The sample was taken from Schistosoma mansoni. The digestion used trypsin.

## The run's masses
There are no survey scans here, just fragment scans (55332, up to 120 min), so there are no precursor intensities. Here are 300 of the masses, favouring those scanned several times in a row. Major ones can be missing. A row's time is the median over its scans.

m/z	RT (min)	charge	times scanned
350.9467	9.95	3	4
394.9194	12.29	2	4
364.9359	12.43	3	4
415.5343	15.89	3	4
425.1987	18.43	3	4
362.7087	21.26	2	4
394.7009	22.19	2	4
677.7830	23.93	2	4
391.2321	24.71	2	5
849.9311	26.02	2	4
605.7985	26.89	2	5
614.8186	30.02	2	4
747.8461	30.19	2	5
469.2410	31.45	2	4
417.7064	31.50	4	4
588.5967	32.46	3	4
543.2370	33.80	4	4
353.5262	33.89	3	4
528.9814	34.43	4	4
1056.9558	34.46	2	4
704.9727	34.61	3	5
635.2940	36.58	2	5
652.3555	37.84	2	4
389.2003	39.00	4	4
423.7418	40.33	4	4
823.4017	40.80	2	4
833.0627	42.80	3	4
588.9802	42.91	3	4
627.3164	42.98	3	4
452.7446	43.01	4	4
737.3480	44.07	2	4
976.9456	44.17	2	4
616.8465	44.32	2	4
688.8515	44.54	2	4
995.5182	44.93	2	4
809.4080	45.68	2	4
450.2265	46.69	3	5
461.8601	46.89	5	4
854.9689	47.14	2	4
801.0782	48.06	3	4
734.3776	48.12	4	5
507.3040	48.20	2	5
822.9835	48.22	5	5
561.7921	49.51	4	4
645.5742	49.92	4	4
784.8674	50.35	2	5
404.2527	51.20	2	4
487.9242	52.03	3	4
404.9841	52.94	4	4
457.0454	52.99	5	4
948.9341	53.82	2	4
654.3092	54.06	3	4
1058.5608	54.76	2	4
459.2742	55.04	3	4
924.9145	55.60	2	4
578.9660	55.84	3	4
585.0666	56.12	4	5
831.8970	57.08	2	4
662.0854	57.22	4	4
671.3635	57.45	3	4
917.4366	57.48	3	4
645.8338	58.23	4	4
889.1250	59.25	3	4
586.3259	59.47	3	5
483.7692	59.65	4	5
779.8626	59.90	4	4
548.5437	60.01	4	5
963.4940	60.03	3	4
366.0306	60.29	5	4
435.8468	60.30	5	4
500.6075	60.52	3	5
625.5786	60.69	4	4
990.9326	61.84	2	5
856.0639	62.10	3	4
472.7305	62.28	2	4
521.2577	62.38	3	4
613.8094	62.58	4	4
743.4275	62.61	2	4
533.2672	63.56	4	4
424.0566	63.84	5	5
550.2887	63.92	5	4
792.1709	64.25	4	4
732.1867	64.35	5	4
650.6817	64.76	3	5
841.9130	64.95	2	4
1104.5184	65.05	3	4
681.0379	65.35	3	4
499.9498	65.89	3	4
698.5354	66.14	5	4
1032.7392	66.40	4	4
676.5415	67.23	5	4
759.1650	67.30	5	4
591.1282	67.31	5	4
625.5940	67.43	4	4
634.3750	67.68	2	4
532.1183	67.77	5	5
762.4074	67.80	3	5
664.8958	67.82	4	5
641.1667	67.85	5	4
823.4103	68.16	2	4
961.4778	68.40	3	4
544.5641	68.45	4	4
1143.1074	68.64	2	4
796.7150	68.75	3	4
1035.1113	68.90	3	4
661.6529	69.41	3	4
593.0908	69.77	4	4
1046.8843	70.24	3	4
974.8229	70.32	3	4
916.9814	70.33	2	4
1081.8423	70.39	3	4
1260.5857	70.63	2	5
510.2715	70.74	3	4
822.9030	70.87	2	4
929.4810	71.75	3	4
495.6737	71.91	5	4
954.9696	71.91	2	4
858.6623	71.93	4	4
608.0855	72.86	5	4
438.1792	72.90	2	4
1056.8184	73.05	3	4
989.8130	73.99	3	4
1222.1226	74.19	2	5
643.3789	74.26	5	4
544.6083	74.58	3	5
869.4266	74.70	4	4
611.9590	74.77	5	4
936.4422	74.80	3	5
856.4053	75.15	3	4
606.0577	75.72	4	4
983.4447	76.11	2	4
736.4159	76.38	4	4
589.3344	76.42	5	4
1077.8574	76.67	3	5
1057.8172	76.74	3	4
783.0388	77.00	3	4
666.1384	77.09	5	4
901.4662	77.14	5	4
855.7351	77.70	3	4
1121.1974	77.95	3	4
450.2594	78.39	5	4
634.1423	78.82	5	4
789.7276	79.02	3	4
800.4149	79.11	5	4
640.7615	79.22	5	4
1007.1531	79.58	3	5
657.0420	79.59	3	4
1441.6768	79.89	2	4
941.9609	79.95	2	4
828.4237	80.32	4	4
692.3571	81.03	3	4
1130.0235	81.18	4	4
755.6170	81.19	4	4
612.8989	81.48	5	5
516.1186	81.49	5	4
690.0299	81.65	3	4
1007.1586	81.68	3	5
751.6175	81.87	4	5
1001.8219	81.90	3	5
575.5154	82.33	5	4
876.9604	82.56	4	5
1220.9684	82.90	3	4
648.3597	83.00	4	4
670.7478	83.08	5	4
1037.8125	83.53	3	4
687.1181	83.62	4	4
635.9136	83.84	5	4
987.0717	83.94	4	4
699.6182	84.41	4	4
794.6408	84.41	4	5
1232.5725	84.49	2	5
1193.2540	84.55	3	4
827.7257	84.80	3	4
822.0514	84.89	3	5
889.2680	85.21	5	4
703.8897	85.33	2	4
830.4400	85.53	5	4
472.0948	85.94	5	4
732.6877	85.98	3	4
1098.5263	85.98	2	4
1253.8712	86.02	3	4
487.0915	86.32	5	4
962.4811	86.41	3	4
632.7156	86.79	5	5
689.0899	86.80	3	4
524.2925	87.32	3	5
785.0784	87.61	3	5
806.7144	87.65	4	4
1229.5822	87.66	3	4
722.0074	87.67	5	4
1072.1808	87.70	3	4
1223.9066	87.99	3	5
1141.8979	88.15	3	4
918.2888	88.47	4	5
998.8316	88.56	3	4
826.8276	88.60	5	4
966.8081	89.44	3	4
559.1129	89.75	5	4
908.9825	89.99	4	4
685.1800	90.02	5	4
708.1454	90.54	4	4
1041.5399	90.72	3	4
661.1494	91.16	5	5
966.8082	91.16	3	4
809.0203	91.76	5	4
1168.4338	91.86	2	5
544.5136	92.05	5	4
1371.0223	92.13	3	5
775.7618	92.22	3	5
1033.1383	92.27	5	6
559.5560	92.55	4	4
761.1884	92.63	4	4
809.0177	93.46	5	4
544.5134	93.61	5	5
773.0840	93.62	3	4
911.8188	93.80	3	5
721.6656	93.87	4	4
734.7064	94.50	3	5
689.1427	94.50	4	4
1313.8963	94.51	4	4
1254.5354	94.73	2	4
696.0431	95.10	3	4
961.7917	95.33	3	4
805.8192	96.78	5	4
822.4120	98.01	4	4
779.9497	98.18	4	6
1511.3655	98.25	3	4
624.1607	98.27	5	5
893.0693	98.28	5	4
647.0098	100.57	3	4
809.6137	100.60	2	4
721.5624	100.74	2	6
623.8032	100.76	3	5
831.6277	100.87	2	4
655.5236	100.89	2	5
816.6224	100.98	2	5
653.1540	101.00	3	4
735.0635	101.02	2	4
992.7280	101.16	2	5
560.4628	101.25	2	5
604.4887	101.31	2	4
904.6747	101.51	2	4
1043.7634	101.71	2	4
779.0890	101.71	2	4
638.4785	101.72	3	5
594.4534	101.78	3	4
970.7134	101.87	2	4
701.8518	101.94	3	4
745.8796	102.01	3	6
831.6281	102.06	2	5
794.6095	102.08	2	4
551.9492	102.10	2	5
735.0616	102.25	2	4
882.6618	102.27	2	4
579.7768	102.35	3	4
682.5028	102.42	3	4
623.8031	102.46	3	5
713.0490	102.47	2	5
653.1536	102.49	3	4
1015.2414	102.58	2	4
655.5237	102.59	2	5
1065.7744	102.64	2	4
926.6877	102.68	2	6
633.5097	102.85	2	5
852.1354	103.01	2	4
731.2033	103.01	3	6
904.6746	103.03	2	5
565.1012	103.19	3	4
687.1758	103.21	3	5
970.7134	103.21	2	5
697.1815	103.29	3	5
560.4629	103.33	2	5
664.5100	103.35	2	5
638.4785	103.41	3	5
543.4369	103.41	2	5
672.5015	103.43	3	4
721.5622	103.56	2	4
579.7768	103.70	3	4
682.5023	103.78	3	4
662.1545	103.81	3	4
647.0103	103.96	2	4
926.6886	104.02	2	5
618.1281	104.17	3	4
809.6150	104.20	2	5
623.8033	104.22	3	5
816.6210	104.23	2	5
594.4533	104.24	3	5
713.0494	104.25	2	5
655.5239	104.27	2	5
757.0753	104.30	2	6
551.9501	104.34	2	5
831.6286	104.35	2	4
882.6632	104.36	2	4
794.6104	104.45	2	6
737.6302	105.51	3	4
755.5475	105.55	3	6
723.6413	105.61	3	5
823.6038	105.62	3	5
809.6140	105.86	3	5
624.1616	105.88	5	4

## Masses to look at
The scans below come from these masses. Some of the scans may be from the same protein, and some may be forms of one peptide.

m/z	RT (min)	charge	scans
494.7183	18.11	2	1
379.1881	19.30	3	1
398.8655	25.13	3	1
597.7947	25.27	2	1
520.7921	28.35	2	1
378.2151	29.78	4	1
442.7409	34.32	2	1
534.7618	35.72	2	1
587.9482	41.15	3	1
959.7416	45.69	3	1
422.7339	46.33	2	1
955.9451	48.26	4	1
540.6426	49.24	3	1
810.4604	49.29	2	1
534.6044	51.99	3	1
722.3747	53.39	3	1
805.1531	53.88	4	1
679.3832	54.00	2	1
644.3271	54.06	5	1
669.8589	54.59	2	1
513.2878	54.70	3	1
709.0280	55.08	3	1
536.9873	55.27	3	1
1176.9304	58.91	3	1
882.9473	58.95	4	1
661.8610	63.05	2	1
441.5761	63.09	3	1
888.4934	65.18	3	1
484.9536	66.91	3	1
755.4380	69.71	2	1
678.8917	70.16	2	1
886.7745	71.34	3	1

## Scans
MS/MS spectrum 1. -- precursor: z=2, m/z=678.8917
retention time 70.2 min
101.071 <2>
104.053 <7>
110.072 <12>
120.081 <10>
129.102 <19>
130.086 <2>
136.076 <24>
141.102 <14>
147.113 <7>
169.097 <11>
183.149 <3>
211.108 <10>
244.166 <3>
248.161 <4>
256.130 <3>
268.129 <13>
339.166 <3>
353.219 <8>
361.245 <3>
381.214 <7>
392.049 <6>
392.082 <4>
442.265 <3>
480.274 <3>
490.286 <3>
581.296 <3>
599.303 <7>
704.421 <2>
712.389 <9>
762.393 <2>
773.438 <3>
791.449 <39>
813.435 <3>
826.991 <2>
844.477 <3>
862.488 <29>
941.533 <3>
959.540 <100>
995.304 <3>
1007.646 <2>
Call: LNGLPASTLELTK
Conf.: near certain, 99%
Assigned peaks: 129.102 y1-H2O; 130.086 y1-NH3; 141.102 internal PA-CO; 147.113 y1; 169.097 internal PA; 211.108 b2-NH3; 248.161 y2; 256.130 internal PAS; 268.129 b3-NH3; 361.245 y3; 381.214 b4-NH3; 480.274 y9²⁺; 490.286 y4; 599.303 internal PASTLE; 704.421 y6; 773.438 y7-H2O; 791.449 y7; 844.477 y8-H2O; 862.488 y8; 941.533 y9-H2O; 959.540 y9

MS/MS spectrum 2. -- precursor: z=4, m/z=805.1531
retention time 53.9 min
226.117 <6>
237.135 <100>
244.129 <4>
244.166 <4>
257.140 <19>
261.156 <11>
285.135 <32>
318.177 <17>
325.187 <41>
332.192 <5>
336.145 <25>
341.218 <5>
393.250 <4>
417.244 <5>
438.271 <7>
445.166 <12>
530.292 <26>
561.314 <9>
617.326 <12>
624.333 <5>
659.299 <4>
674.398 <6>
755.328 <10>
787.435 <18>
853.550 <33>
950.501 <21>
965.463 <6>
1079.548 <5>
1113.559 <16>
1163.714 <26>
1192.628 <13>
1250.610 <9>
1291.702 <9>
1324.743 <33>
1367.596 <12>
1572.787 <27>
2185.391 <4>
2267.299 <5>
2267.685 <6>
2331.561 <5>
Call: VHPNLIADQIEMNHNQLHYYGLSPTANK
Conf.: very likely, 90%
Assigned peaks: 237.135 b2; 244.129 y2-NH3; 257.140 y5-NH3²⁺; 261.156 y2; 325.187 internal PNL; 332.192 y3; 341.218 internal NLI; 438.271 internal PNLI; 530.292 y5; 561.314 b5; 617.326 y6; 624.333 internal PNLIAD; 674.398 b6; 787.435 y8; 950.501 y9; 1113.559 y10; 1250.610 y11

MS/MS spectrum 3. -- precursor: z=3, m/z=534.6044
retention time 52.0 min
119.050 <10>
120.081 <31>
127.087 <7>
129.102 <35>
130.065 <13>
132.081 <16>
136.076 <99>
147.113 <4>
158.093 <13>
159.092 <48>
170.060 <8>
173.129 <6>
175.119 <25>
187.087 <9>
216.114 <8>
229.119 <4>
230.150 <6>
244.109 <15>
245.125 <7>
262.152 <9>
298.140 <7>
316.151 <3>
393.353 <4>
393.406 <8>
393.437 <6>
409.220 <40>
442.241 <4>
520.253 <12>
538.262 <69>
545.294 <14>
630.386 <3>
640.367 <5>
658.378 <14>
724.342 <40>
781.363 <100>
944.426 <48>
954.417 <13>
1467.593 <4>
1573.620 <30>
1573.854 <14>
Call: TKESVLYGWEFSR
Conf.: near certain, 98%
Assigned peaks: 120.081 immonium F; 136.076 immonium Y; 158.093 y1-NH3; 159.092 immonium W; 175.119 y1; 216.114 internal GW-CO; 230.150 b2; 244.109 internal GW; 245.125 y2-NH3; 262.152 y2; 298.140 internal ESV-H2O; 316.151 internal ESV; 409.220 y3; 520.253 y4-H2O; 538.262 y4; 545.294 b5; 630.386 a6; 640.367 b6-H2O; 658.378 b6; 724.342 y5; 781.363 y6; 944.426 y7

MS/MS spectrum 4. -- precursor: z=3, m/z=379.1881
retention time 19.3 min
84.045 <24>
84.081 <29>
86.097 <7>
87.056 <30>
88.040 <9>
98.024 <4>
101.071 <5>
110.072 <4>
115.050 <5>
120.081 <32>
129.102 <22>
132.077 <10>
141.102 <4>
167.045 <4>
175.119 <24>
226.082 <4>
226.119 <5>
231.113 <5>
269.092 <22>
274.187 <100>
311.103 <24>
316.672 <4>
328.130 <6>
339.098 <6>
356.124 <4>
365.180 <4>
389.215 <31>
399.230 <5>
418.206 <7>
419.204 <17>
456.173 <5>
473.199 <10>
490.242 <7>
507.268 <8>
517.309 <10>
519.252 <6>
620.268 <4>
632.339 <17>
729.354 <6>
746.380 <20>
Call: NQFNDKDVR
Conf.: near certain, 99%
Assigned peaks: 84.045 immonium Q-NH3; 84.081 immonium K-NH3; 87.056 a1; 88.040 immonium D; 101.071 immonium Q; 120.081 immonium F; 175.119 y1; 226.082 b2-NH3; 274.187 y2; 316.672 y5²⁺; 365.180 y6-NH3²⁺; 389.215 y3; 473.199 internal NDKD; 517.309 y4; 632.339 y5; 729.354 y6-NH3; 746.380 y6

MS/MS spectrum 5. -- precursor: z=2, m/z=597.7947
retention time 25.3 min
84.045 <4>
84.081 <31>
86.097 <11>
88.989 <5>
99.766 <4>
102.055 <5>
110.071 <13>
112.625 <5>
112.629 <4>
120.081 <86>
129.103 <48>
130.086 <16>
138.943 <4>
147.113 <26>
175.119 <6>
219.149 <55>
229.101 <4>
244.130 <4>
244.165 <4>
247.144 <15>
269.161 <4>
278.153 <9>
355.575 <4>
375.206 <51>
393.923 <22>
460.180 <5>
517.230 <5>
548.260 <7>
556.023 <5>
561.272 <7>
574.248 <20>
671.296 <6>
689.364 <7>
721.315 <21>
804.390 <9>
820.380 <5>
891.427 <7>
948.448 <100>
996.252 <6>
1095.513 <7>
Call: VFGSDKGEPMK
Conf.: near certain, 99%
Assigned peaks: 84.045 immonium E-H2O; 84.081 immonium K-NH3; 102.055 immonium E; 120.081 immonium F; 129.103 y1-H2O; 130.086 y1-NH3; 147.113 y1; 219.149 a2; 229.101 internal PM; 244.130 internal DK; 247.144 b2; 278.153 y2; 375.206 y3; 548.260 y10²⁺; 561.272 y5; 689.364 y6; 804.390 y7; 820.380 b8; 891.427 y8; 948.448 y9; 1095.513 y10

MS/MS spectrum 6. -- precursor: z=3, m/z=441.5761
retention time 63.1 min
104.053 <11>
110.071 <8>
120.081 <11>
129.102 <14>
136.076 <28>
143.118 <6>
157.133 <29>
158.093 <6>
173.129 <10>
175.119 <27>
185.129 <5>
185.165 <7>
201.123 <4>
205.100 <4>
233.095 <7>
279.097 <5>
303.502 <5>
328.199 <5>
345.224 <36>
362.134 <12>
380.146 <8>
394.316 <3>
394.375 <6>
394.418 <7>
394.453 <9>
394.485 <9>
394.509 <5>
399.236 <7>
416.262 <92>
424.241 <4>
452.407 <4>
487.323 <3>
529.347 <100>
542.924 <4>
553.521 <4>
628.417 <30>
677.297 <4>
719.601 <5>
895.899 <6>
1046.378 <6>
Call: ALYDTMVIAGLR
Conf.: near certain, 99%
Assigned peaks: 104.053 immonium M; 136.076 immonium Y; 157.133 a2; 158.093 y1-NH3; 175.119 y1; 185.129 b2; 205.100 internal TM-CO; 233.095 internal TM; 279.097 internal YD; 328.199 y3-NH3; 345.224 y3; 362.134 internal YDT-H2O; 380.146 internal YDT; 399.236 y4-NH3; 416.262 y4; 529.347 y5; 628.417 y6; 677.297 b6-H2O

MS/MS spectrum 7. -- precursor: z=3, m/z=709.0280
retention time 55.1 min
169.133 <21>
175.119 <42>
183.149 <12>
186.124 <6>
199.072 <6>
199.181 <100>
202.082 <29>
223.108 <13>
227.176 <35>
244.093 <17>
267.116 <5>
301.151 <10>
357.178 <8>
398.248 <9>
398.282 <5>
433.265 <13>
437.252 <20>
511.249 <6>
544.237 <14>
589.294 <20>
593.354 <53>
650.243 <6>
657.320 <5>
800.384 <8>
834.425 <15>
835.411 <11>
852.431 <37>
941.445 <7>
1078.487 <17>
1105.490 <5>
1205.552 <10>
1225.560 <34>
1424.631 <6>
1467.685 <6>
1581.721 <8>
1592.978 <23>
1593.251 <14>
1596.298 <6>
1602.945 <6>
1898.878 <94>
Call: ILSNVNEIFQDSGDRYVR
Conf.: very likely, 90%
Assigned peaks: 175.119 y1; 199.181 a2; 202.082 internal SN; 227.176 b2; 244.093 internal NE; 301.151 internal SNV; 357.178 internal NEI; 437.252 y3; 593.354 y4; 834.425 y7-H2O; 835.411 y7-NH3; 852.431 y7; 941.445 y16-NH3²⁺; 1078.487 y9-NH3; 1225.560 y10-NH3; 1467.685 y12-NH3; 1581.721 y13-NH3; 1898.878 y16

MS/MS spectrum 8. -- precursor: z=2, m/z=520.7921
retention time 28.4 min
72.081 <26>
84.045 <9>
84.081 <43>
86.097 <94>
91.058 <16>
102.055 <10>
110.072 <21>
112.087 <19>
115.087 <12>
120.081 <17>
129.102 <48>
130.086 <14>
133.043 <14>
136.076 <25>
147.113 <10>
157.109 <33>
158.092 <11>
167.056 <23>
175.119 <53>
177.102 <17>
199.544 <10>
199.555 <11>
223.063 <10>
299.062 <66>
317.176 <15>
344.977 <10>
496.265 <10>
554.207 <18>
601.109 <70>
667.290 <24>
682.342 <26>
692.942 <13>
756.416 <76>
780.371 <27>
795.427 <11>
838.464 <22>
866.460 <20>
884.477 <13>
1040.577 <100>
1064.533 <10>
Call: RQPNWIAR
Conf.: near certain, 99%
Assigned peaks: 84.045 immonium Q-NH3; 86.097 immonium L/I; 112.087 immonium R-NH3; 157.109 y1-H2O; 158.092 y1-NH3; 175.119 y1; 496.265 b4; 682.342 b5; 756.416 y6; 795.427 b6; 838.464 a7; 866.460 b7; 884.477 y7; 1040.577 precursor

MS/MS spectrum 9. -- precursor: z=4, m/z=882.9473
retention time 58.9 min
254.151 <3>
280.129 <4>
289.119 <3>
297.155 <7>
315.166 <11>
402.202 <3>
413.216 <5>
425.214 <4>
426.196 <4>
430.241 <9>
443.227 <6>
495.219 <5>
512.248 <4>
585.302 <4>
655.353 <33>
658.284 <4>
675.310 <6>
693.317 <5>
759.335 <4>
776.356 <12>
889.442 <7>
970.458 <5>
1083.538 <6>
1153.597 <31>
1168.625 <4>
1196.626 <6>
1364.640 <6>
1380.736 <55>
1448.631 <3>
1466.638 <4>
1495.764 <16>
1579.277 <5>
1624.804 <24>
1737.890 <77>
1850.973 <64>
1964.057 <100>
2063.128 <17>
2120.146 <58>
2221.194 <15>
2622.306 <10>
Call: QSVQSYTIDDGNTGVLIIEDARPSSNLPQPSAR
Conf.: near certain, 99%
Assigned peaks: 297.155 b3-H2O; 315.166 b3; 413.216 y4-NH3; 425.214 b4-H2O; 426.196 b4-NH3; 430.241 y4; 443.227 b4; 512.248 b5-H2O; 655.353 y6; 675.310 b6-H2O; 693.317 b6; 776.356 b7-H2O; 889.442 b8-H2O; 1153.597 y11; 1196.626 y23²⁺; 1380.736 y13; 1448.631 b14-H2O; 1466.638 b14; 1495.764 y14; 1624.804 y15; 1737.890 y16; 1850.973 y17; 1964.057 y18; 2063.128 y19; 2120.146 y20; 2221.194 y21; 2622.306 y25

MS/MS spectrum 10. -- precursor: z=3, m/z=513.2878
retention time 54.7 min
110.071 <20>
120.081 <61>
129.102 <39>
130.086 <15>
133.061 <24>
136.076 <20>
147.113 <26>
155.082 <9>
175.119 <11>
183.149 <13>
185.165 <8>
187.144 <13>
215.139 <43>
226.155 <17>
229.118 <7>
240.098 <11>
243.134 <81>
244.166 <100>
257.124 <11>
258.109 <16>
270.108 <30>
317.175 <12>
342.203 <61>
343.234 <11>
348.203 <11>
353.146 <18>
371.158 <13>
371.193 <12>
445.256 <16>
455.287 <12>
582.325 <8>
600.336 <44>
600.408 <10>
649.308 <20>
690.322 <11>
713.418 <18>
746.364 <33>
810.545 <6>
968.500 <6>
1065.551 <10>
Call: LEVLPGDTLEQVPK
Conf.: near certain, 99%
Assigned peaks: 129.102 y1-H2O; 130.086 y1-NH3; 147.113 y1; 155.082 internal PG; 215.139 a2; 226.155 y2-H2O; 229.118 internal EV; 240.098 internal EQ-H2O; 243.134 b2; 244.166 y2; 258.109 internal EQ; 270.108 internal PGD; 342.203 b3; 343.234 y3; 371.158 internal PGDT; 371.193 internal LEQ; 455.287 b4; 582.325 y5-H2O; 600.336 y5; 713.418 y6; 968.500 y9-H2O; 1065.551 y10-H2O

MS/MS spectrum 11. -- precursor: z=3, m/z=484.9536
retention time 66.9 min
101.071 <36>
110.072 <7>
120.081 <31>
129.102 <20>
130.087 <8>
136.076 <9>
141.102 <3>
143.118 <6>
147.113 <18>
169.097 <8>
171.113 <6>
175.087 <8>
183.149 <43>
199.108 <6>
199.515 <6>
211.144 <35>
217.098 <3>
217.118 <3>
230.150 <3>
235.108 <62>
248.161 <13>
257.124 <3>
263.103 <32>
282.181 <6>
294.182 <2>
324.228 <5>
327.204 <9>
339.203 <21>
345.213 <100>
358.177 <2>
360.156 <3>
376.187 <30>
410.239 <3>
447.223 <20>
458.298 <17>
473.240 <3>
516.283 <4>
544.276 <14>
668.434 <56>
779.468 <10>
Call: DFIAPIQPIIPTK
Conf.: near certain, 99%
Assigned peaks: 101.071 immonium Q; 120.081 immonium F; 129.102 y1-H2O; 130.087 y1-NH3; 141.102 internal AP-CO; 147.113 y1; 169.097 internal AP; 171.113 internal PT-CO; 183.149 internal PI-CO; 199.108 internal PT; 211.144 internal PI; 230.150 y2-H2O; 235.108 a2; 248.161 y2; 263.103 b2; 282.181 internal IAP; 324.228 internal PII; 327.204 y3-H2O; 339.203 internal PIQ; 345.213 y3; 358.177 b3-H2O; 376.187 b3; 410.239 internal APIQ; 447.223 b4; 458.298 y4; 516.283 a5; 544.276 b5; 668.434 y6; 779.468 y7-NH3

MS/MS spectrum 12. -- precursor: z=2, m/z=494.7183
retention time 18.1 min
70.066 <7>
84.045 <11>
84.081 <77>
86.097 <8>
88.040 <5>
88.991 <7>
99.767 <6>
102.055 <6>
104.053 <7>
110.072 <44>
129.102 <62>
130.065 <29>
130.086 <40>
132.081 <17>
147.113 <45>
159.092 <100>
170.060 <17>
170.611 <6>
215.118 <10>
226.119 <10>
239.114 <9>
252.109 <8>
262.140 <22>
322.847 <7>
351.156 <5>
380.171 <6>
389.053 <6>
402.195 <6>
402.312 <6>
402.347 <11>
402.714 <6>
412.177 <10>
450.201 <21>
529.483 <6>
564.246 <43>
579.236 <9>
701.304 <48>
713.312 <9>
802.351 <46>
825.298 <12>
Call: WTHNGMDK
Conf.: near certain, 99%
Assigned peaks: 84.081 immonium K-NH3; 88.040 immonium D; 104.053 immonium M; 110.072 immonium H; 129.102 y1-H2O; 130.086 y1-NH3; 147.113 y1; 159.092 immonium W; 239.114 internal TH; 252.109 internal HN; 262.140 y2; 351.156 y6²⁺; 450.201 y4; 564.246 y5; 579.236 b5-NH3; 701.304 y6; 802.351 y7; 825.298 b7-NH3

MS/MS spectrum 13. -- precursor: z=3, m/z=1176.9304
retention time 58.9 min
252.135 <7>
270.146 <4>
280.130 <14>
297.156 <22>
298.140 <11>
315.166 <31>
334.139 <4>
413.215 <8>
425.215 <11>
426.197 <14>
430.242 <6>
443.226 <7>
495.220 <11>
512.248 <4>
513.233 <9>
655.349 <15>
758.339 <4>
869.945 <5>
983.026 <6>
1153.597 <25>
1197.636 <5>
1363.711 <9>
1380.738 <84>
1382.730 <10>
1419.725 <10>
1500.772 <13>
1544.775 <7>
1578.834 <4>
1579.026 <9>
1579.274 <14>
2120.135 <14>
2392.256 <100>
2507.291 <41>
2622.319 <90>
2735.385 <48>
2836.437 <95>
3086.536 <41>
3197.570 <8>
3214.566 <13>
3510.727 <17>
The same neutral mass as scan 9, at another charge and at about the same time. Recurring here: scan 9's b3, b4, y4, y6, y11, y13, y20 and y25.
Call: QSVQSYTIDDGNTGVLIIEDARPSSNLPQPSAR
Conf.: very likely, 90%
Assigned peaks: 297.156 b3-H2O; 298.140 b3-NH3; 315.166 b3; 413.215 y4-NH3; 425.215 b4-H2O; 426.197 b4-NH3; 430.242 y4; 443.226 b4; 512.248 b5-H2O; 513.233 b5-NH3; 655.349 y6; 1153.597 y11; 1363.711 y13-NH3; 1380.738 y13; 2120.135 y20; 2392.256 y23; 2507.291 y24; 2622.319 y25; 2735.385 y26; 2836.437 y27; 3086.536 y29; 3197.570 y30-NH3; 3214.566 y30

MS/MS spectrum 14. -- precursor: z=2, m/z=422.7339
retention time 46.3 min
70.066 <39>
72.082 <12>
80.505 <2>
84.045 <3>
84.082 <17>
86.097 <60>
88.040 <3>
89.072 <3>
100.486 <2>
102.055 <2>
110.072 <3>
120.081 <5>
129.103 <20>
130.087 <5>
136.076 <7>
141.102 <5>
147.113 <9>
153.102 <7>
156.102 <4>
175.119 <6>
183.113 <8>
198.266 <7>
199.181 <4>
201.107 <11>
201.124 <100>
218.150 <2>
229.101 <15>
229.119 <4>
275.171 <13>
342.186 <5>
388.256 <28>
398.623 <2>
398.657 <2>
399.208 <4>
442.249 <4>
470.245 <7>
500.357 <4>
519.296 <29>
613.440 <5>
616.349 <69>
Call: DLPMLGAK
Conf.: near certain, 99%
Assigned peaks: 70.066 immonium P; 84.082 immonium K-NH3; 86.097 immonium L/I; 88.040 a1; 129.103 y1-H2O; 130.087 y1-NH3; 147.113 y1; 201.107 internal PM-CO; 201.124 a2; 218.150 y2; 229.101 internal PM; 229.119 b2; 275.171 y3; 342.186 internal LPM; 388.256 y4; 399.208 internal PMLG; 470.245 internal PMLGA; 519.296 y5; 616.349 y6

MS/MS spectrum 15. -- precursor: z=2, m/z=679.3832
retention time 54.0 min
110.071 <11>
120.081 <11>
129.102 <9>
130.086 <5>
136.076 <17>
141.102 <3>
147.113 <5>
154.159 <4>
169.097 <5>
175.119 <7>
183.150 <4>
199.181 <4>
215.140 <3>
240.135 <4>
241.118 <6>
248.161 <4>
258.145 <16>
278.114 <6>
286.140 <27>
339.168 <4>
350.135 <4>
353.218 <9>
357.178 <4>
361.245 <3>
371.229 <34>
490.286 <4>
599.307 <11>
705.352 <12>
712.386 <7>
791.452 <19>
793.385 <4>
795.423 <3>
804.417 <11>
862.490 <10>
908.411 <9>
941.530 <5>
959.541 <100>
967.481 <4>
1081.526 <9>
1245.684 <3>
Against scan 1, the neutral mass is about 0.98 Da heavier. Shared peaks include that scan's y1, y2, y3, y4, y7, y8 and y9.
Call: LN(+0.98)GLPASTLELTK
Conf.: near certain, 98%
Assigned peaks: 129.102 y1-H2O; 130.086 y1-NH3; 141.102 internal PA-CO; 147.113 y1; 169.097 internal PA; 215.140 internal TL; 248.161 y2; 258.145 a3; 286.140 b3; 357.178 internal PAST; 361.245 y3; 490.286 y4; 599.307 internal PASTLE; 791.452 y7; 862.490 y8; 941.530 y9-H2O; 959.541 y9

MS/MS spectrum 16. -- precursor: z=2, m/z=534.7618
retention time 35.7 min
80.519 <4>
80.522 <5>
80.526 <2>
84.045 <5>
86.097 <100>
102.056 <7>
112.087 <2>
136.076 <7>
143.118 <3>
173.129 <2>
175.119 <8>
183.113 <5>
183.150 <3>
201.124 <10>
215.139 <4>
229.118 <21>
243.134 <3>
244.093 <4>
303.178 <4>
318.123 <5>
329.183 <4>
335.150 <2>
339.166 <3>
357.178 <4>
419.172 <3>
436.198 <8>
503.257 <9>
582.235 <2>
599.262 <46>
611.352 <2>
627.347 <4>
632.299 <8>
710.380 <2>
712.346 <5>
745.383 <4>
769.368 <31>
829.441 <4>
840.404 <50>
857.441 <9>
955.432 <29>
Call: IDAGIYTC(+57.02)R
Conf.: near certain, 99%
Assigned peaks: 86.097 immonium L/I; 112.087 immonium R-NH3; 136.076 immonium Y; 175.119 y1; 201.124 a2; 229.118 b2; 244.093 internal DAG; 318.123 y2-NH3; 329.183 a4; 335.150 y2; 339.166 b4-H2O; 357.178 b4; 419.172 y3-NH3; 436.198 y3; 582.235 y4-NH3; 599.262 y4; 712.346 y5; 769.368 y6; 840.404 y7; 955.432 y8
Probable co-eluting peptide: VRELETELEAEQR (3+, m/z 534.61): 303.178 y2; 503.257 y4; 627.347 b5; 632.299 y5; 745.383 y6; 857.441 b7

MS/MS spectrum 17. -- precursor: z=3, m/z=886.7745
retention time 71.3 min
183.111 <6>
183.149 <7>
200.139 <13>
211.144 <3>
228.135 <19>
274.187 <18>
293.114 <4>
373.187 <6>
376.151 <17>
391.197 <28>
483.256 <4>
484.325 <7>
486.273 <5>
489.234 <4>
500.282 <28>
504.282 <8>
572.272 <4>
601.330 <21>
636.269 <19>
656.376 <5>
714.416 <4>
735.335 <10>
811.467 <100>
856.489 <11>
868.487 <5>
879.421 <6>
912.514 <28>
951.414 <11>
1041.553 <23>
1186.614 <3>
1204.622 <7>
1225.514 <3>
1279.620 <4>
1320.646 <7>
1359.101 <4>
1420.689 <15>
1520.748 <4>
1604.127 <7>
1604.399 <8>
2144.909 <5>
Call: QVYIPYDLM(+15.99)VTDYETPITPEVR
Conf.: near certain, 99%
Assigned peaks: 183.149 internal IP-CO; 200.139 a2; 211.144 internal IP; 228.135 b2; 274.187 y2; 293.114 internal YE; 373.187 b3-H2O; 376.151 internal PYD; 391.197 b3; 483.256 y4-NH3; 486.273 b4-H2O; 489.234 internal IPYD; 500.282 y4; 504.282 b4; 601.330 b5; 636.269 internal PYDLM(+15.99); 714.416 y6; 735.335 internal PYDLM(+15.99)V; 811.467 y7; 879.421 b7; 912.514 y8; 1041.553 y9; 1186.614 y10-H2O; 1204.622 y10; 1420.689 y12

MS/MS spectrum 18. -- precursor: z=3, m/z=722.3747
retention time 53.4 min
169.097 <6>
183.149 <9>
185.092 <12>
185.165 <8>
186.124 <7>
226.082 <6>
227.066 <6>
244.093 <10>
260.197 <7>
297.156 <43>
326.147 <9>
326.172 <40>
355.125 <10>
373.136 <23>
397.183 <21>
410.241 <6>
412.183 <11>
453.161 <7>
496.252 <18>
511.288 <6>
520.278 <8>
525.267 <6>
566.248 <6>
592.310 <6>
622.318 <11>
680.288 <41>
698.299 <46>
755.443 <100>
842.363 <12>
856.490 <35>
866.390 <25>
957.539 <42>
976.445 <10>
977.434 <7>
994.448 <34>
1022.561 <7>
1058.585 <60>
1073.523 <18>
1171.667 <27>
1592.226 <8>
Call: QDEPIDPAQITTTPNNAVLK
Conf.: near certain, 99%
Assigned peaks: 169.097 internal PA; 226.082 b2-H2O; 227.066 b2-NH3; 244.093 b2; 260.197 y2; 297.156 internal PAQ; 326.147 internal PNN; 326.172 internal PID; 355.125 b3-H2O; 373.136 b3; 397.183 internal PNNA; 410.241 internal PAQI; 412.183 internal DPAQ; 453.161 b4-NH3; 496.252 internal PNNAV; 511.288 internal PAQIT; 566.248 b5-NH3; 622.318 internal PIDPAQ; 680.288 b6-H2O; 698.299 b6; 755.443 y7; 856.490 y8; 866.390 b8; 957.539 y9; 976.445 b9-H2O; 994.448 b9; 1058.585 y10; 1171.667 y11

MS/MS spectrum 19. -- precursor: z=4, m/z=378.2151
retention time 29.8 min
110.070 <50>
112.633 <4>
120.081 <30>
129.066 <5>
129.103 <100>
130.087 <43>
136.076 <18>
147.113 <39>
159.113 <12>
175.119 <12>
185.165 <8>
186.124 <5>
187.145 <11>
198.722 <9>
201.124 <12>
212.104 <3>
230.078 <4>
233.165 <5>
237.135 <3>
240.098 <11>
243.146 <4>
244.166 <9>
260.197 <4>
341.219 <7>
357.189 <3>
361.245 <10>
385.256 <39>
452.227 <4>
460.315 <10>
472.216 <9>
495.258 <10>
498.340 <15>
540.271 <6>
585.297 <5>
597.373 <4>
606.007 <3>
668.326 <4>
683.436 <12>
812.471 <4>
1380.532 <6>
Call: IGGKNDLTNHVTIK
Conf.: near certain, 99%
Assigned peaks: 110.070 immonium H; 129.103 y1-H2O; 130.087 y1-NH3; 147.113 y1; 243.146 internal GGK; 260.197 y2; 357.189 internal GGKN; 361.245 y3; 452.227 internal TNHV; 460.315 y4; 585.297 b6; 597.373 y5; 812.471 y7

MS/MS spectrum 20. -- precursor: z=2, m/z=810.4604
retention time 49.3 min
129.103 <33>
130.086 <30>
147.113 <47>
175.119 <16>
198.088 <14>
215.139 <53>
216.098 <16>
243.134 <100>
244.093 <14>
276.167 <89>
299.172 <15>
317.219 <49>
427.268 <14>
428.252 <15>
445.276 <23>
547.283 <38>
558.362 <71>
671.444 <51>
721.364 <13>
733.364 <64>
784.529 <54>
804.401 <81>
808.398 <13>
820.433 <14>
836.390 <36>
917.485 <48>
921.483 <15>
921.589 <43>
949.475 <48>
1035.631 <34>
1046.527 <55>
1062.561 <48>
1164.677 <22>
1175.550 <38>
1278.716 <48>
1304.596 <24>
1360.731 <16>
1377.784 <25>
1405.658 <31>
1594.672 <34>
Call: LEVNENHLILQGLK
Conf.: near certain, 99%
Assigned peaks: 129.103 y1-H2O; 130.086 y1-NH3; 147.113 y1; 215.139 a2; 243.134 b2; 244.093 internal NE; 299.172 internal LQG; 317.219 y3; 427.268 y4-H2O; 428.252 y4-NH3; 445.276 y4; 558.362 y5; 671.444 y6; 784.529 y7; 808.398 a7; 836.390 b7; 921.483 a8; 921.589 y8; 949.475 b8; 1035.631 y9; 1062.561 b9; 1164.677 y10; 1278.716 y11; 1360.731 b12; 1377.784 y12
Probable co-eluting peptide: QSTEEELAWGVDTR (2+, m/z 810.88): 175.119 y1; 216.098 b2; 276.167 y2; 547.283 y5; 733.364 y6; 804.401 y7; 917.485 y8; 1046.527 y9; 1405.658 y12

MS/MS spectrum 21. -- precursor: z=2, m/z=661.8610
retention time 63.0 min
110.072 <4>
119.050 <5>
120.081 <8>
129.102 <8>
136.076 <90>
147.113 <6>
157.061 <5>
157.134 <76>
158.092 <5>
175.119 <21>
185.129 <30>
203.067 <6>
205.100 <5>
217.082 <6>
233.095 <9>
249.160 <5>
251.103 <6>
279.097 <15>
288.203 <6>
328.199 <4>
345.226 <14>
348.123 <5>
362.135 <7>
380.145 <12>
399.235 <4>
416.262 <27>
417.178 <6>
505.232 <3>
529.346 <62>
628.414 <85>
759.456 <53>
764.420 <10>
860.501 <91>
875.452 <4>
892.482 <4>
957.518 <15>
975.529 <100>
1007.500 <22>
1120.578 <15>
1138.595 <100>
The same neutral mass as scan 6, in a different charge state and at about the same time. Recurring here: scan 6's b2, y1, y3, y4, y5 and y6.
Call: ALYDTMVIAGLR
Conf.: near certain, 99%
Assigned peaks: 136.076 immonium Y; 157.134 a2; 158.092 y1-NH3; 175.119 y1; 185.129 b2; 205.100 internal TM-CO; 217.082 internal DT; 233.095 internal TM; 251.103 internal YD-CO; 279.097 internal YD; 288.203 y2; 328.199 y3-NH3; 345.226 y3; 348.123 internal DTM; 362.135 internal YDT-H2O; 380.145 internal YDT; 399.235 y4-NH3; 416.262 y4; 529.346 y5; 628.414 y6; 759.456 y7; 860.501 y8; 957.518 y9-H2O; 975.529 y9; 1120.578 y10-H2O; 1138.595 y10

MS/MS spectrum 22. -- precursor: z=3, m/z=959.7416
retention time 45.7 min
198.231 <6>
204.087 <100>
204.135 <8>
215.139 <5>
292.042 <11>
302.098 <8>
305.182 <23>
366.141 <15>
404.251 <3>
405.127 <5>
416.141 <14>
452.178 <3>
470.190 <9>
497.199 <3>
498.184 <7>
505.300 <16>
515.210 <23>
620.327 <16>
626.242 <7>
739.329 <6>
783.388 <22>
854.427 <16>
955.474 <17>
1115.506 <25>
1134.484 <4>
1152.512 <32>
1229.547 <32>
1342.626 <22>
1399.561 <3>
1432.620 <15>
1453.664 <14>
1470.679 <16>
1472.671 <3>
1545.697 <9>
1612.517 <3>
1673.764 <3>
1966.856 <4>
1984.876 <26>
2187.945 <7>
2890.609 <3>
Call: unassigned

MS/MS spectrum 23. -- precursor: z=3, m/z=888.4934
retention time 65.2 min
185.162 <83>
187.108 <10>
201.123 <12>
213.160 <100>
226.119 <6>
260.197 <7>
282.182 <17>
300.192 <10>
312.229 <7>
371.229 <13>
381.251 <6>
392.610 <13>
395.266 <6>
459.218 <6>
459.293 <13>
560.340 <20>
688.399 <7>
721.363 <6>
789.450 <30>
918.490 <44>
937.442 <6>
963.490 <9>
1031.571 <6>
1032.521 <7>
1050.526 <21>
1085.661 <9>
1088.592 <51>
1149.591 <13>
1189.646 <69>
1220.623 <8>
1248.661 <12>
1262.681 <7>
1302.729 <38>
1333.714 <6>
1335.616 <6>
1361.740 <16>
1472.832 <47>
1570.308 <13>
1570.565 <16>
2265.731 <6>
Call: VLVSIEGQDHLGIITGIETQTAQIK
Conf.: near certain, 99%
Assigned peaks: 185.162 a2; 187.108 internal VS; 201.123 internal SI; 213.160 b2; 260.197 y2; 282.182 internal LVS-H2O; 300.192 internal LVS; 312.229 b3; 371.229 y3-NH3; 381.251 b4-H2O; 459.293 y4; 560.340 y5; 688.399 y6; 789.450 y7; 918.490 y8; 1031.571 y9; 1088.592 y10; 1189.646 y11; 1248.661 b12; 1302.729 y12; 1361.740 b13; 1472.832 y14

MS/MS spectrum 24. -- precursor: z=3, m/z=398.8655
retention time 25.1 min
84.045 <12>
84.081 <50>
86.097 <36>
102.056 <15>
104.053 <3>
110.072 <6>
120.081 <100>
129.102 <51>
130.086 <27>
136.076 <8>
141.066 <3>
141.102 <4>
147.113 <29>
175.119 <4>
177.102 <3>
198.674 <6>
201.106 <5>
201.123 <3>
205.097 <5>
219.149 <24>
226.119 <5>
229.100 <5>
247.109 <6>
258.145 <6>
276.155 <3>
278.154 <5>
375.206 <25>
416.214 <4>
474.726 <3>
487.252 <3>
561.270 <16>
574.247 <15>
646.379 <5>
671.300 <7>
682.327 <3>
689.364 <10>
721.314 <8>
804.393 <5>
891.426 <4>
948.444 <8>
The same neutral mass as scan 5, in a different charge state and at about the same time. Recurring here: scan 5's y1, y2, y3, y5, y6, y7, y8 and y9.
Call: VFGSDKGEPMK
Conf.: near certain, 99%
Assigned peaks: 84.045 immonium E-H2O; 84.081 immonium K-NH3; 102.056 immonium E; 104.053 immonium M; 120.081 immonium F; 129.102 y1-H2O; 130.086 y1-NH3; 147.113 y1; 177.102 internal FG-CO; 201.106 internal PM-CO; 205.097 internal FG; 219.149 a2; 229.100 internal PM; 278.154 y2; 375.206 y3; 474.726 y9²⁺; 561.270 y5; 689.364 y6; 804.393 y7; 891.426 y8; 948.444 y9

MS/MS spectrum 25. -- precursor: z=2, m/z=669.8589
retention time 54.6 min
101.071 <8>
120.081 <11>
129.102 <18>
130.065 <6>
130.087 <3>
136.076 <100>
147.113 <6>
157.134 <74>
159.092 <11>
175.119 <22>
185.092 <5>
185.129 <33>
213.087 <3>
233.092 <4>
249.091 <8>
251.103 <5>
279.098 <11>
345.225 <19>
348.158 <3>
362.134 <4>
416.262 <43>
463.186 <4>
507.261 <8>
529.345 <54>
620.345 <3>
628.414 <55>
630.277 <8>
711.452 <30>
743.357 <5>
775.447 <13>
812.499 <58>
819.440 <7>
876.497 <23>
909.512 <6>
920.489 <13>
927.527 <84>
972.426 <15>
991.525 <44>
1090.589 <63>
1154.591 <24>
Relative to scan 21, this peptide measures about 16.00 Da heavier. Shared peaks include scan 21's b2, y1, y3, y4, y5 and y6. Shifted by that mass: that scan's y7 to 775.447, y8 to 876.497, y9 to 991.525, y10 to 1154.591.
Call: ALYDTM(+15.99)VIAGLR
Conf.: near certain, 99%
Assigned peaks: 136.076 immonium Y; 157.134 a2; 175.119 y1; 185.129 b2; 249.091 internal TM(+15.99); 251.103 internal YD-CO; 279.098 internal YD; 345.225 y3; 348.158 internal TM(+15.99)V; 416.262 y4; 463.186 internal DTM(+15.99)V; 529.345 y5; 628.414 y6; 711.452 y7-CH4SO; 775.447 y7; 812.499 y8-CH4SO; 876.497 y8; 927.527 y9-CH4SO; 991.525 y9; 1090.589 y10-CH4SO; 1154.591 y10
Probable co-eluting peptide: KQDEEINDLTAQLC(+57.02)SIK (3+, m/z 669.00): 147.113 y1; 507.261 y4; 620.345 y5; 630.277 b5; 743.357 b6; 819.440 y7; 920.489 y8; 972.426 b8

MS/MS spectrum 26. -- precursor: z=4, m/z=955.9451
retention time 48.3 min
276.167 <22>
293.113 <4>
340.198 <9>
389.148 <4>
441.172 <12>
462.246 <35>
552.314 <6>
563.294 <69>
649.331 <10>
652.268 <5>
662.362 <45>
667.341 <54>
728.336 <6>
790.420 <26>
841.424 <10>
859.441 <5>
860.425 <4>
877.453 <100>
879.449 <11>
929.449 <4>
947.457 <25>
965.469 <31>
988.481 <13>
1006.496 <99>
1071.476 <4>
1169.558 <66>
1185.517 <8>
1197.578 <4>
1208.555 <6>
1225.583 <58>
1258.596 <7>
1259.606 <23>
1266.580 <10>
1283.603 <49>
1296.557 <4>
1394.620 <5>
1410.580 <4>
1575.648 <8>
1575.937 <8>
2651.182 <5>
Call: LISHTDPNSPYPNKVEC(+57.02)IDDNQNYESQVTWTR
Conf.: very likely, 90%
Assigned peaks: 276.167 y2; 293.113 internal YE; 340.198 internal PNK; 389.148 internal VEC(+57.02); 441.172 internal SHTD; 462.246 y3; 552.314 b5; 563.294 y4; 649.331 b6-H2O; 662.362 y5; 667.341 b6; 728.336 internal PNKVEC(+57.02); 790.420 y6; 859.441 y7-H2O; 860.425 b8-H2O; 877.453 y7; 947.457 b9-H2O; 965.469 b9; 988.481 y8-H2O; 1006.496 y8; 1169.558 y9; 1208.555 b11-NH3; 1225.583 b11; 1266.580 y10-NH3; 1283.603 y10

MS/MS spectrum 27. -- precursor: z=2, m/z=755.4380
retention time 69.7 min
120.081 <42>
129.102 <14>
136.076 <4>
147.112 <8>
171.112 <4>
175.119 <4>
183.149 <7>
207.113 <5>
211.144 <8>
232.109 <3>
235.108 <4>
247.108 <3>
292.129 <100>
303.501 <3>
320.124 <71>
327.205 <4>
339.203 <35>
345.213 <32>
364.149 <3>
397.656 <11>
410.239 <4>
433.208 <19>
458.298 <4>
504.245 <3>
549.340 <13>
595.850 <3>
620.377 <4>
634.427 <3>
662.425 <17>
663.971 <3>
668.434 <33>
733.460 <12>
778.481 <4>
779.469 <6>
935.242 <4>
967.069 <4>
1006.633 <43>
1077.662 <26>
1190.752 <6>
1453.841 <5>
Relative to scan 11, this peptide measures about 57.02 Da heavier. Recurring here: that scan's y1, y3, y4 and y6. Moved by the same mass: scan 11's b2 to 320.124, b3 to 433.208, b4 to 504.245.
Call: (+57.02)-DFIAPIQPIIPTK
Conf.: likely, 65%
Could also be: another sequence or form, long shot, 35%
Assigned peaks: 120.081 immonium F; 129.102 y1-H2O; 147.112 y1; 183.149 internal PI-CO; 211.144 internal PI; 292.129 a2; 320.124 b2; 327.205 y3-H2O; 339.203 internal PIQ; 345.213 y3; 410.239 internal APIQ; 433.208 b3; 458.298 y4; 504.245 b4; 549.340 internal PIQPI; 662.425 internal PIQPII; 668.434 y6; 778.481 y7-H2O; 779.469 y7-NH3; 1006.633 y9; 1077.662 y10; 1190.752 y11

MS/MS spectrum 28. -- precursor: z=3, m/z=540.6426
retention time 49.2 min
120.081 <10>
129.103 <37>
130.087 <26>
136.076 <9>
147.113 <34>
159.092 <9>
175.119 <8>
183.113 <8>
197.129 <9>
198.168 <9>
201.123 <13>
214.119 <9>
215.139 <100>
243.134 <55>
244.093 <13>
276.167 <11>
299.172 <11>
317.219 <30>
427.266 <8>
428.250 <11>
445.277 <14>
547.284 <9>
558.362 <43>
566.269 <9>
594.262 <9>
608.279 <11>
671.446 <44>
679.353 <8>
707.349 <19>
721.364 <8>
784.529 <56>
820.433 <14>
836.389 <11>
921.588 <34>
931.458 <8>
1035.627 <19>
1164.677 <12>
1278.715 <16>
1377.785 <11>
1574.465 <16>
Same neutral mass as scan 20, in a different charge state and at about the same time. Shared peaks include scan 20's y5, y6, y7, y8, y9, y10, y11 and y12.
Call: LEVNENHLILQGLK
Conf.: near certain, 99%
Assigned peaks: 129.103 y1-H2O; 130.087 y1-NH3; 147.113 y1; 214.119 internal VN; 215.139 a2; 243.134 b2; 244.093 internal NE; 299.172 internal LQG; 317.219 y3; 427.266 y4-H2O; 428.250 y4-NH3; 445.277 y4; 558.362 y5; 671.446 y6; 784.529 y7; 836.389 b7; 921.588 y8; 931.458 b8-H2O; 1035.627 y9; 1164.677 y10; 1278.715 y11; 1377.785 y12

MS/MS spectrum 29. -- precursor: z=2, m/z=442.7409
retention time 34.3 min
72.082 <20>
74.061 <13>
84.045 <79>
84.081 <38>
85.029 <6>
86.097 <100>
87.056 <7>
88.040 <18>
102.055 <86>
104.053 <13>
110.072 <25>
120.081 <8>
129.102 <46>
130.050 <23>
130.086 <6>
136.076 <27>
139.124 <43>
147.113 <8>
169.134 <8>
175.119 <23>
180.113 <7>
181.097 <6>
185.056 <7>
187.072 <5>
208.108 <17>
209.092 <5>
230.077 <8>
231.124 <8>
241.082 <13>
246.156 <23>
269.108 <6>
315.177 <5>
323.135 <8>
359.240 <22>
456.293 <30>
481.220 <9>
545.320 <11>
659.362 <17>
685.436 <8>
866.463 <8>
Call: QPNWIAR
Conf.: near certain, 99%
Assigned peaks: 84.045 immonium Q-NH3; 86.097 immonium L/I; 87.056 immonium N; 175.119 y1; 208.108 b2-H2O; 209.092 b2-NH3; 246.156 y2; 323.135 b3-NH3; 359.240 y3; 545.320 y4; 659.362 y5

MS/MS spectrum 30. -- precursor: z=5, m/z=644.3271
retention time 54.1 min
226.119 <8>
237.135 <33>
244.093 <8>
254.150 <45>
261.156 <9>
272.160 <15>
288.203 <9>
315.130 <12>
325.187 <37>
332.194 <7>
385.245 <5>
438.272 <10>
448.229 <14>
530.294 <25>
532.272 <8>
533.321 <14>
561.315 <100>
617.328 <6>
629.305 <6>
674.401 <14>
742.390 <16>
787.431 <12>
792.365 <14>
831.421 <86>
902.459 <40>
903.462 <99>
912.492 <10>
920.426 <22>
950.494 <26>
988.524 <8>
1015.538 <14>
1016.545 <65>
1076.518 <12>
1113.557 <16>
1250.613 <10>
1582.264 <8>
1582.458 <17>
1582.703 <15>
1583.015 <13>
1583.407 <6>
Same neutral mass as scan 2, at another charge and at about the same time. The peaks in common include that scan's y2, y3, y5, y6, y8, y9, y10 and y11.
Call: VHPNLIADQIEMNHNQLHYYGLSPTANK
Conf.: very likely, 90%
Assigned peaks: 237.135 b2; 261.156 y2; 272.160 b5-H2O²⁺; 315.130 internal ADQ; 325.187 internal PNL; 332.194 y3; 438.272 internal PNLI; 448.229 b4; 530.294 y5; 533.321 a5; 561.315 b5; 617.328 y6; 674.401 b6; 787.431 y8; 950.494 y9; 988.524 b9; 1113.557 y10; 1250.613 y11

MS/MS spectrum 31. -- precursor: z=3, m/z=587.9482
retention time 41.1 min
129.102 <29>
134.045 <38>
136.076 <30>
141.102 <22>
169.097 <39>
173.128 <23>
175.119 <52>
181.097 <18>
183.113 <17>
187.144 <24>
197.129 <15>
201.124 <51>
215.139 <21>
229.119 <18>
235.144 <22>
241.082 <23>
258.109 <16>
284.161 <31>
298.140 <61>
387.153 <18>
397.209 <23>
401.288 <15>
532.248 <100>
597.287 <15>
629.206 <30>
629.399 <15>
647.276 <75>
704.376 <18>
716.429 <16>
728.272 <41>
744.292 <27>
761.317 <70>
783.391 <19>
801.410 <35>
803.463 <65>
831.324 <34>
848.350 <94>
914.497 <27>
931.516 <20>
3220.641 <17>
Call: ITSIQEELSNN(+0.98)NNER
Conf.: near certain, 98%
Assigned peaks: 173.128 internal SI-CO; 175.119 y1; 183.113 internal SI-H2O; 187.144 a2; 197.129 b2-H2O; 201.124 internal SI; 215.139 b2; 258.109 internal QE; 284.161 b3-H2O; 387.153 internal QEE; 532.248 y4; 647.276 y5; 744.292 y6-NH3; 761.317 y6; 783.391 b7-H2O; 831.324 y7-NH3; 848.350 y7

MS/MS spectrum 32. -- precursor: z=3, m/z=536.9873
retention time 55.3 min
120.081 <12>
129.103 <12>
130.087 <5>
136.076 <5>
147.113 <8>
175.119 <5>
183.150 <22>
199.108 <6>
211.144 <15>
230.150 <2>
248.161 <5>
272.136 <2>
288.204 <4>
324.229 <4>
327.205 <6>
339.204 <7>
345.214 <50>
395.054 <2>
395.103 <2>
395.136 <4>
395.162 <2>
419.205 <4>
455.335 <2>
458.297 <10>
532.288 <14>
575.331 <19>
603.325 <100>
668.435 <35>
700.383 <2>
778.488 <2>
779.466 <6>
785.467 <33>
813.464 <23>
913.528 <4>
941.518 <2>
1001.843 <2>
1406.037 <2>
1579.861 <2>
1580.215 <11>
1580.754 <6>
Against scan 11, the neutral mass is about 156.10 Da heavier. Recurring here: scan 11's y1, y2, y3, y4 and y6. Shifted by that mass: that scan's b2 to 419.205 (b3 here), b3 to 532.288 (b4 here), b4 to 603.325 (b5 here), b5 to 700.383 (b6 here).
Call: RDFIAPIQPIIPTK
Conf.: near certain, 99%
Assigned peaks: 120.081 immonium F; 129.103 y1-H2O; 130.087 y1-NH3; 147.113 y1; 183.150 internal PI-CO; 199.108 internal PT; 211.144 internal PI; 230.150 y2-H2O; 248.161 y2; 272.136 b2; 324.229 internal PII; 327.205 y3-H2O; 339.204 internal PIQ; 345.214 y3; 419.205 b3; 458.297 y4; 532.288 b4; 575.331 a5; 603.325 b5; 668.435 y6; 700.383 b6; 778.488 y7-H2O; 779.466 y7-NH3; 785.467 a7; 813.464 b7; 913.528 a8; 941.518 b8

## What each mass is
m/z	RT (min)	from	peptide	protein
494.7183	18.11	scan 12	WTHNGMDK	Basement membrane-specific heparan sulfate proteoglycan core protein (A0A5K4F322)
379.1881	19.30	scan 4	NQFNDKDVR	Basement membrane-specific heparan sulfate proteoglycan core protein (A0A5K4F322)
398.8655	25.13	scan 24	VFGSDKGEPMK	Basement membrane-specific heparan sulfate proteoglycan core protein (A0A5K4F322)
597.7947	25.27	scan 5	VFGSDKGEPMK	Basement membrane-specific heparan sulfate proteoglycan core protein (A0A5K4F322)
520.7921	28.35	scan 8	RQPNWIAR	Basement membrane-specific heparan sulfate proteoglycan core protein (A0A5K4F322)
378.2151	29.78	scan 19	IGGKNDLTNHVTIK	Basement membrane-specific heparan sulfate proteoglycan core protein (A0A5K4F322)
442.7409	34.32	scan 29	QPNWIAR	Basement membrane-specific heparan sulfate proteoglycan core protein (A0A5K4F322)
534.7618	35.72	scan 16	IDAGIYTC(+57.02)R	Basement membrane-specific heparan sulfate proteoglycan core protein (A0A5K4F322)
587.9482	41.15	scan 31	ITSIQEELSNN(+0.98)NNER	Basement membrane-specific heparan sulfate proteoglycan core protein (A0A5K4F322)
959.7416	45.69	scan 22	unassigned	-
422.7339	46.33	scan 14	DLPMLGAK	Basement membrane-specific heparan sulfate proteoglycan core protein (A0A5K4F322)
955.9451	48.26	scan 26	LISHTDPNSPYPNKVEC(+57.02)IDDNQNYESQVTWTR	Basement membrane-specific heparan sulfate proteoglycan core protein (A0A5K4F322)
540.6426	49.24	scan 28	LEVNENHLILQGLK	Basement membrane-specific heparan sulfate proteoglycan core protein (A0A5K4F322)
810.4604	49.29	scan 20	LEVNENHLILQGLK	Basement membrane-specific heparan sulfate proteoglycan core protein (A0A5K4F322)
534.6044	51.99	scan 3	TKESVLYGWEFSR	Basement membrane-specific heparan sulfate proteoglycan core protein (A0A5K4F322)
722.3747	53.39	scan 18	QDEPIDPAQITTTPNNAVLK	Basement membrane-specific heparan sulfate proteoglycan core protein (A0A5K4F322)
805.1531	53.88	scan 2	VHPNLIADQIEMNHNQLHYYGLSPTANK	Basement membrane-specific heparan sulfate proteoglycan core protein (A0A5K4F322)
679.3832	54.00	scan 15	LN(+0.98)GLPASTLELTK	Basement membrane-specific heparan sulfate proteoglycan core protein (A0A5K4F322)
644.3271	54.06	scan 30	VHPNLIADQIEMNHNQLHYYGLSPTANK	Basement membrane-specific heparan sulfate proteoglycan core protein (A0A5K4F322)
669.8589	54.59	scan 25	ALYDTM(+15.99)VIAGLR	Basement membrane-specific heparan sulfate proteoglycan core protein (A0A5K4F322)
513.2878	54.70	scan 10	LEVLPGDTLEQVPK	Basement membrane-specific heparan sulfate proteoglycan core protein (A0A5K4F322)
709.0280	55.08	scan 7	ILSNVNEIFQDSGDRYVR	Basement membrane-specific heparan sulfate proteoglycan core protein (A0A5K4F322)
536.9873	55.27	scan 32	RDFIAPIQPIIPTK	Basement membrane-specific heparan sulfate proteoglycan core protein (A0A5K4F322)
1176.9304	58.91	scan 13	QSVQSYTIDDGNTGVLIIEDARPSSNLPQPSAR	Basement membrane-specific heparan sulfate proteoglycan core protein (A0A5K4F322)
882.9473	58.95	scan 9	QSVQSYTIDDGNTGVLIIEDARPSSNLPQPSAR	Basement membrane-specific heparan sulfate proteoglycan core protein (A0A5K4F322)
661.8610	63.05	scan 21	ALYDTMVIAGLR	Basement membrane-specific heparan sulfate proteoglycan core protein (A0A5K4F322)
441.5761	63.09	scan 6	ALYDTMVIAGLR	Basement membrane-specific heparan sulfate proteoglycan core protein (A0A5K4F322)
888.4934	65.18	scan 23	VLVSIEGQDHLGIITGIETQTAQIK	Basement membrane-specific heparan sulfate proteoglycan core protein (A0A5K4F322)
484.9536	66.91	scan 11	DFIAPIQPIIPTK	Basement membrane-specific heparan sulfate proteoglycan core protein (A0A5K4F322)
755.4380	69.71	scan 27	(+57.02)-DFIAPIQPIIPTK (uncertain)	Basement membrane-specific heparan sulfate proteoglycan core protein (A0A5K4F322), if the peptide is right
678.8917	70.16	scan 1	LNGLPASTLELTK	Basement membrane-specific heparan sulfate proteoglycan core protein (A0A5K4F322)
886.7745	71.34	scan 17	QVYIPYDLM(+15.99)VTDYETPITPEVR	Basement membrane-specific heparan sulfate proteoglycan core protein (A0A5K4F322)

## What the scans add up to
- Scans 1, 2, 3, 4, 5, 6, 7, 8, 9, 10, 11, 12, 13, 14, 15, 16, 17, 18, 19, 20, 21, 23, 24, 25, 26, 28, 29, 30, 31 and 32: 23 peptides of Basement membrane-specific heparan sulfate proteoglycan core protein (A0A5K4F322). These scans cover residues 2463-2487, 2510-2524, 2533-2560, 2581-2594, 2597-2656, 2661-2669, 2680-2719, 2862-2889, 2912-2922, 2946-2959, 3006-3038, 3119-3131, 3150-3163, 3213-3226, 3285-3297 and 3315-3323 of its 6807 residues. Scan 27 may belong here too.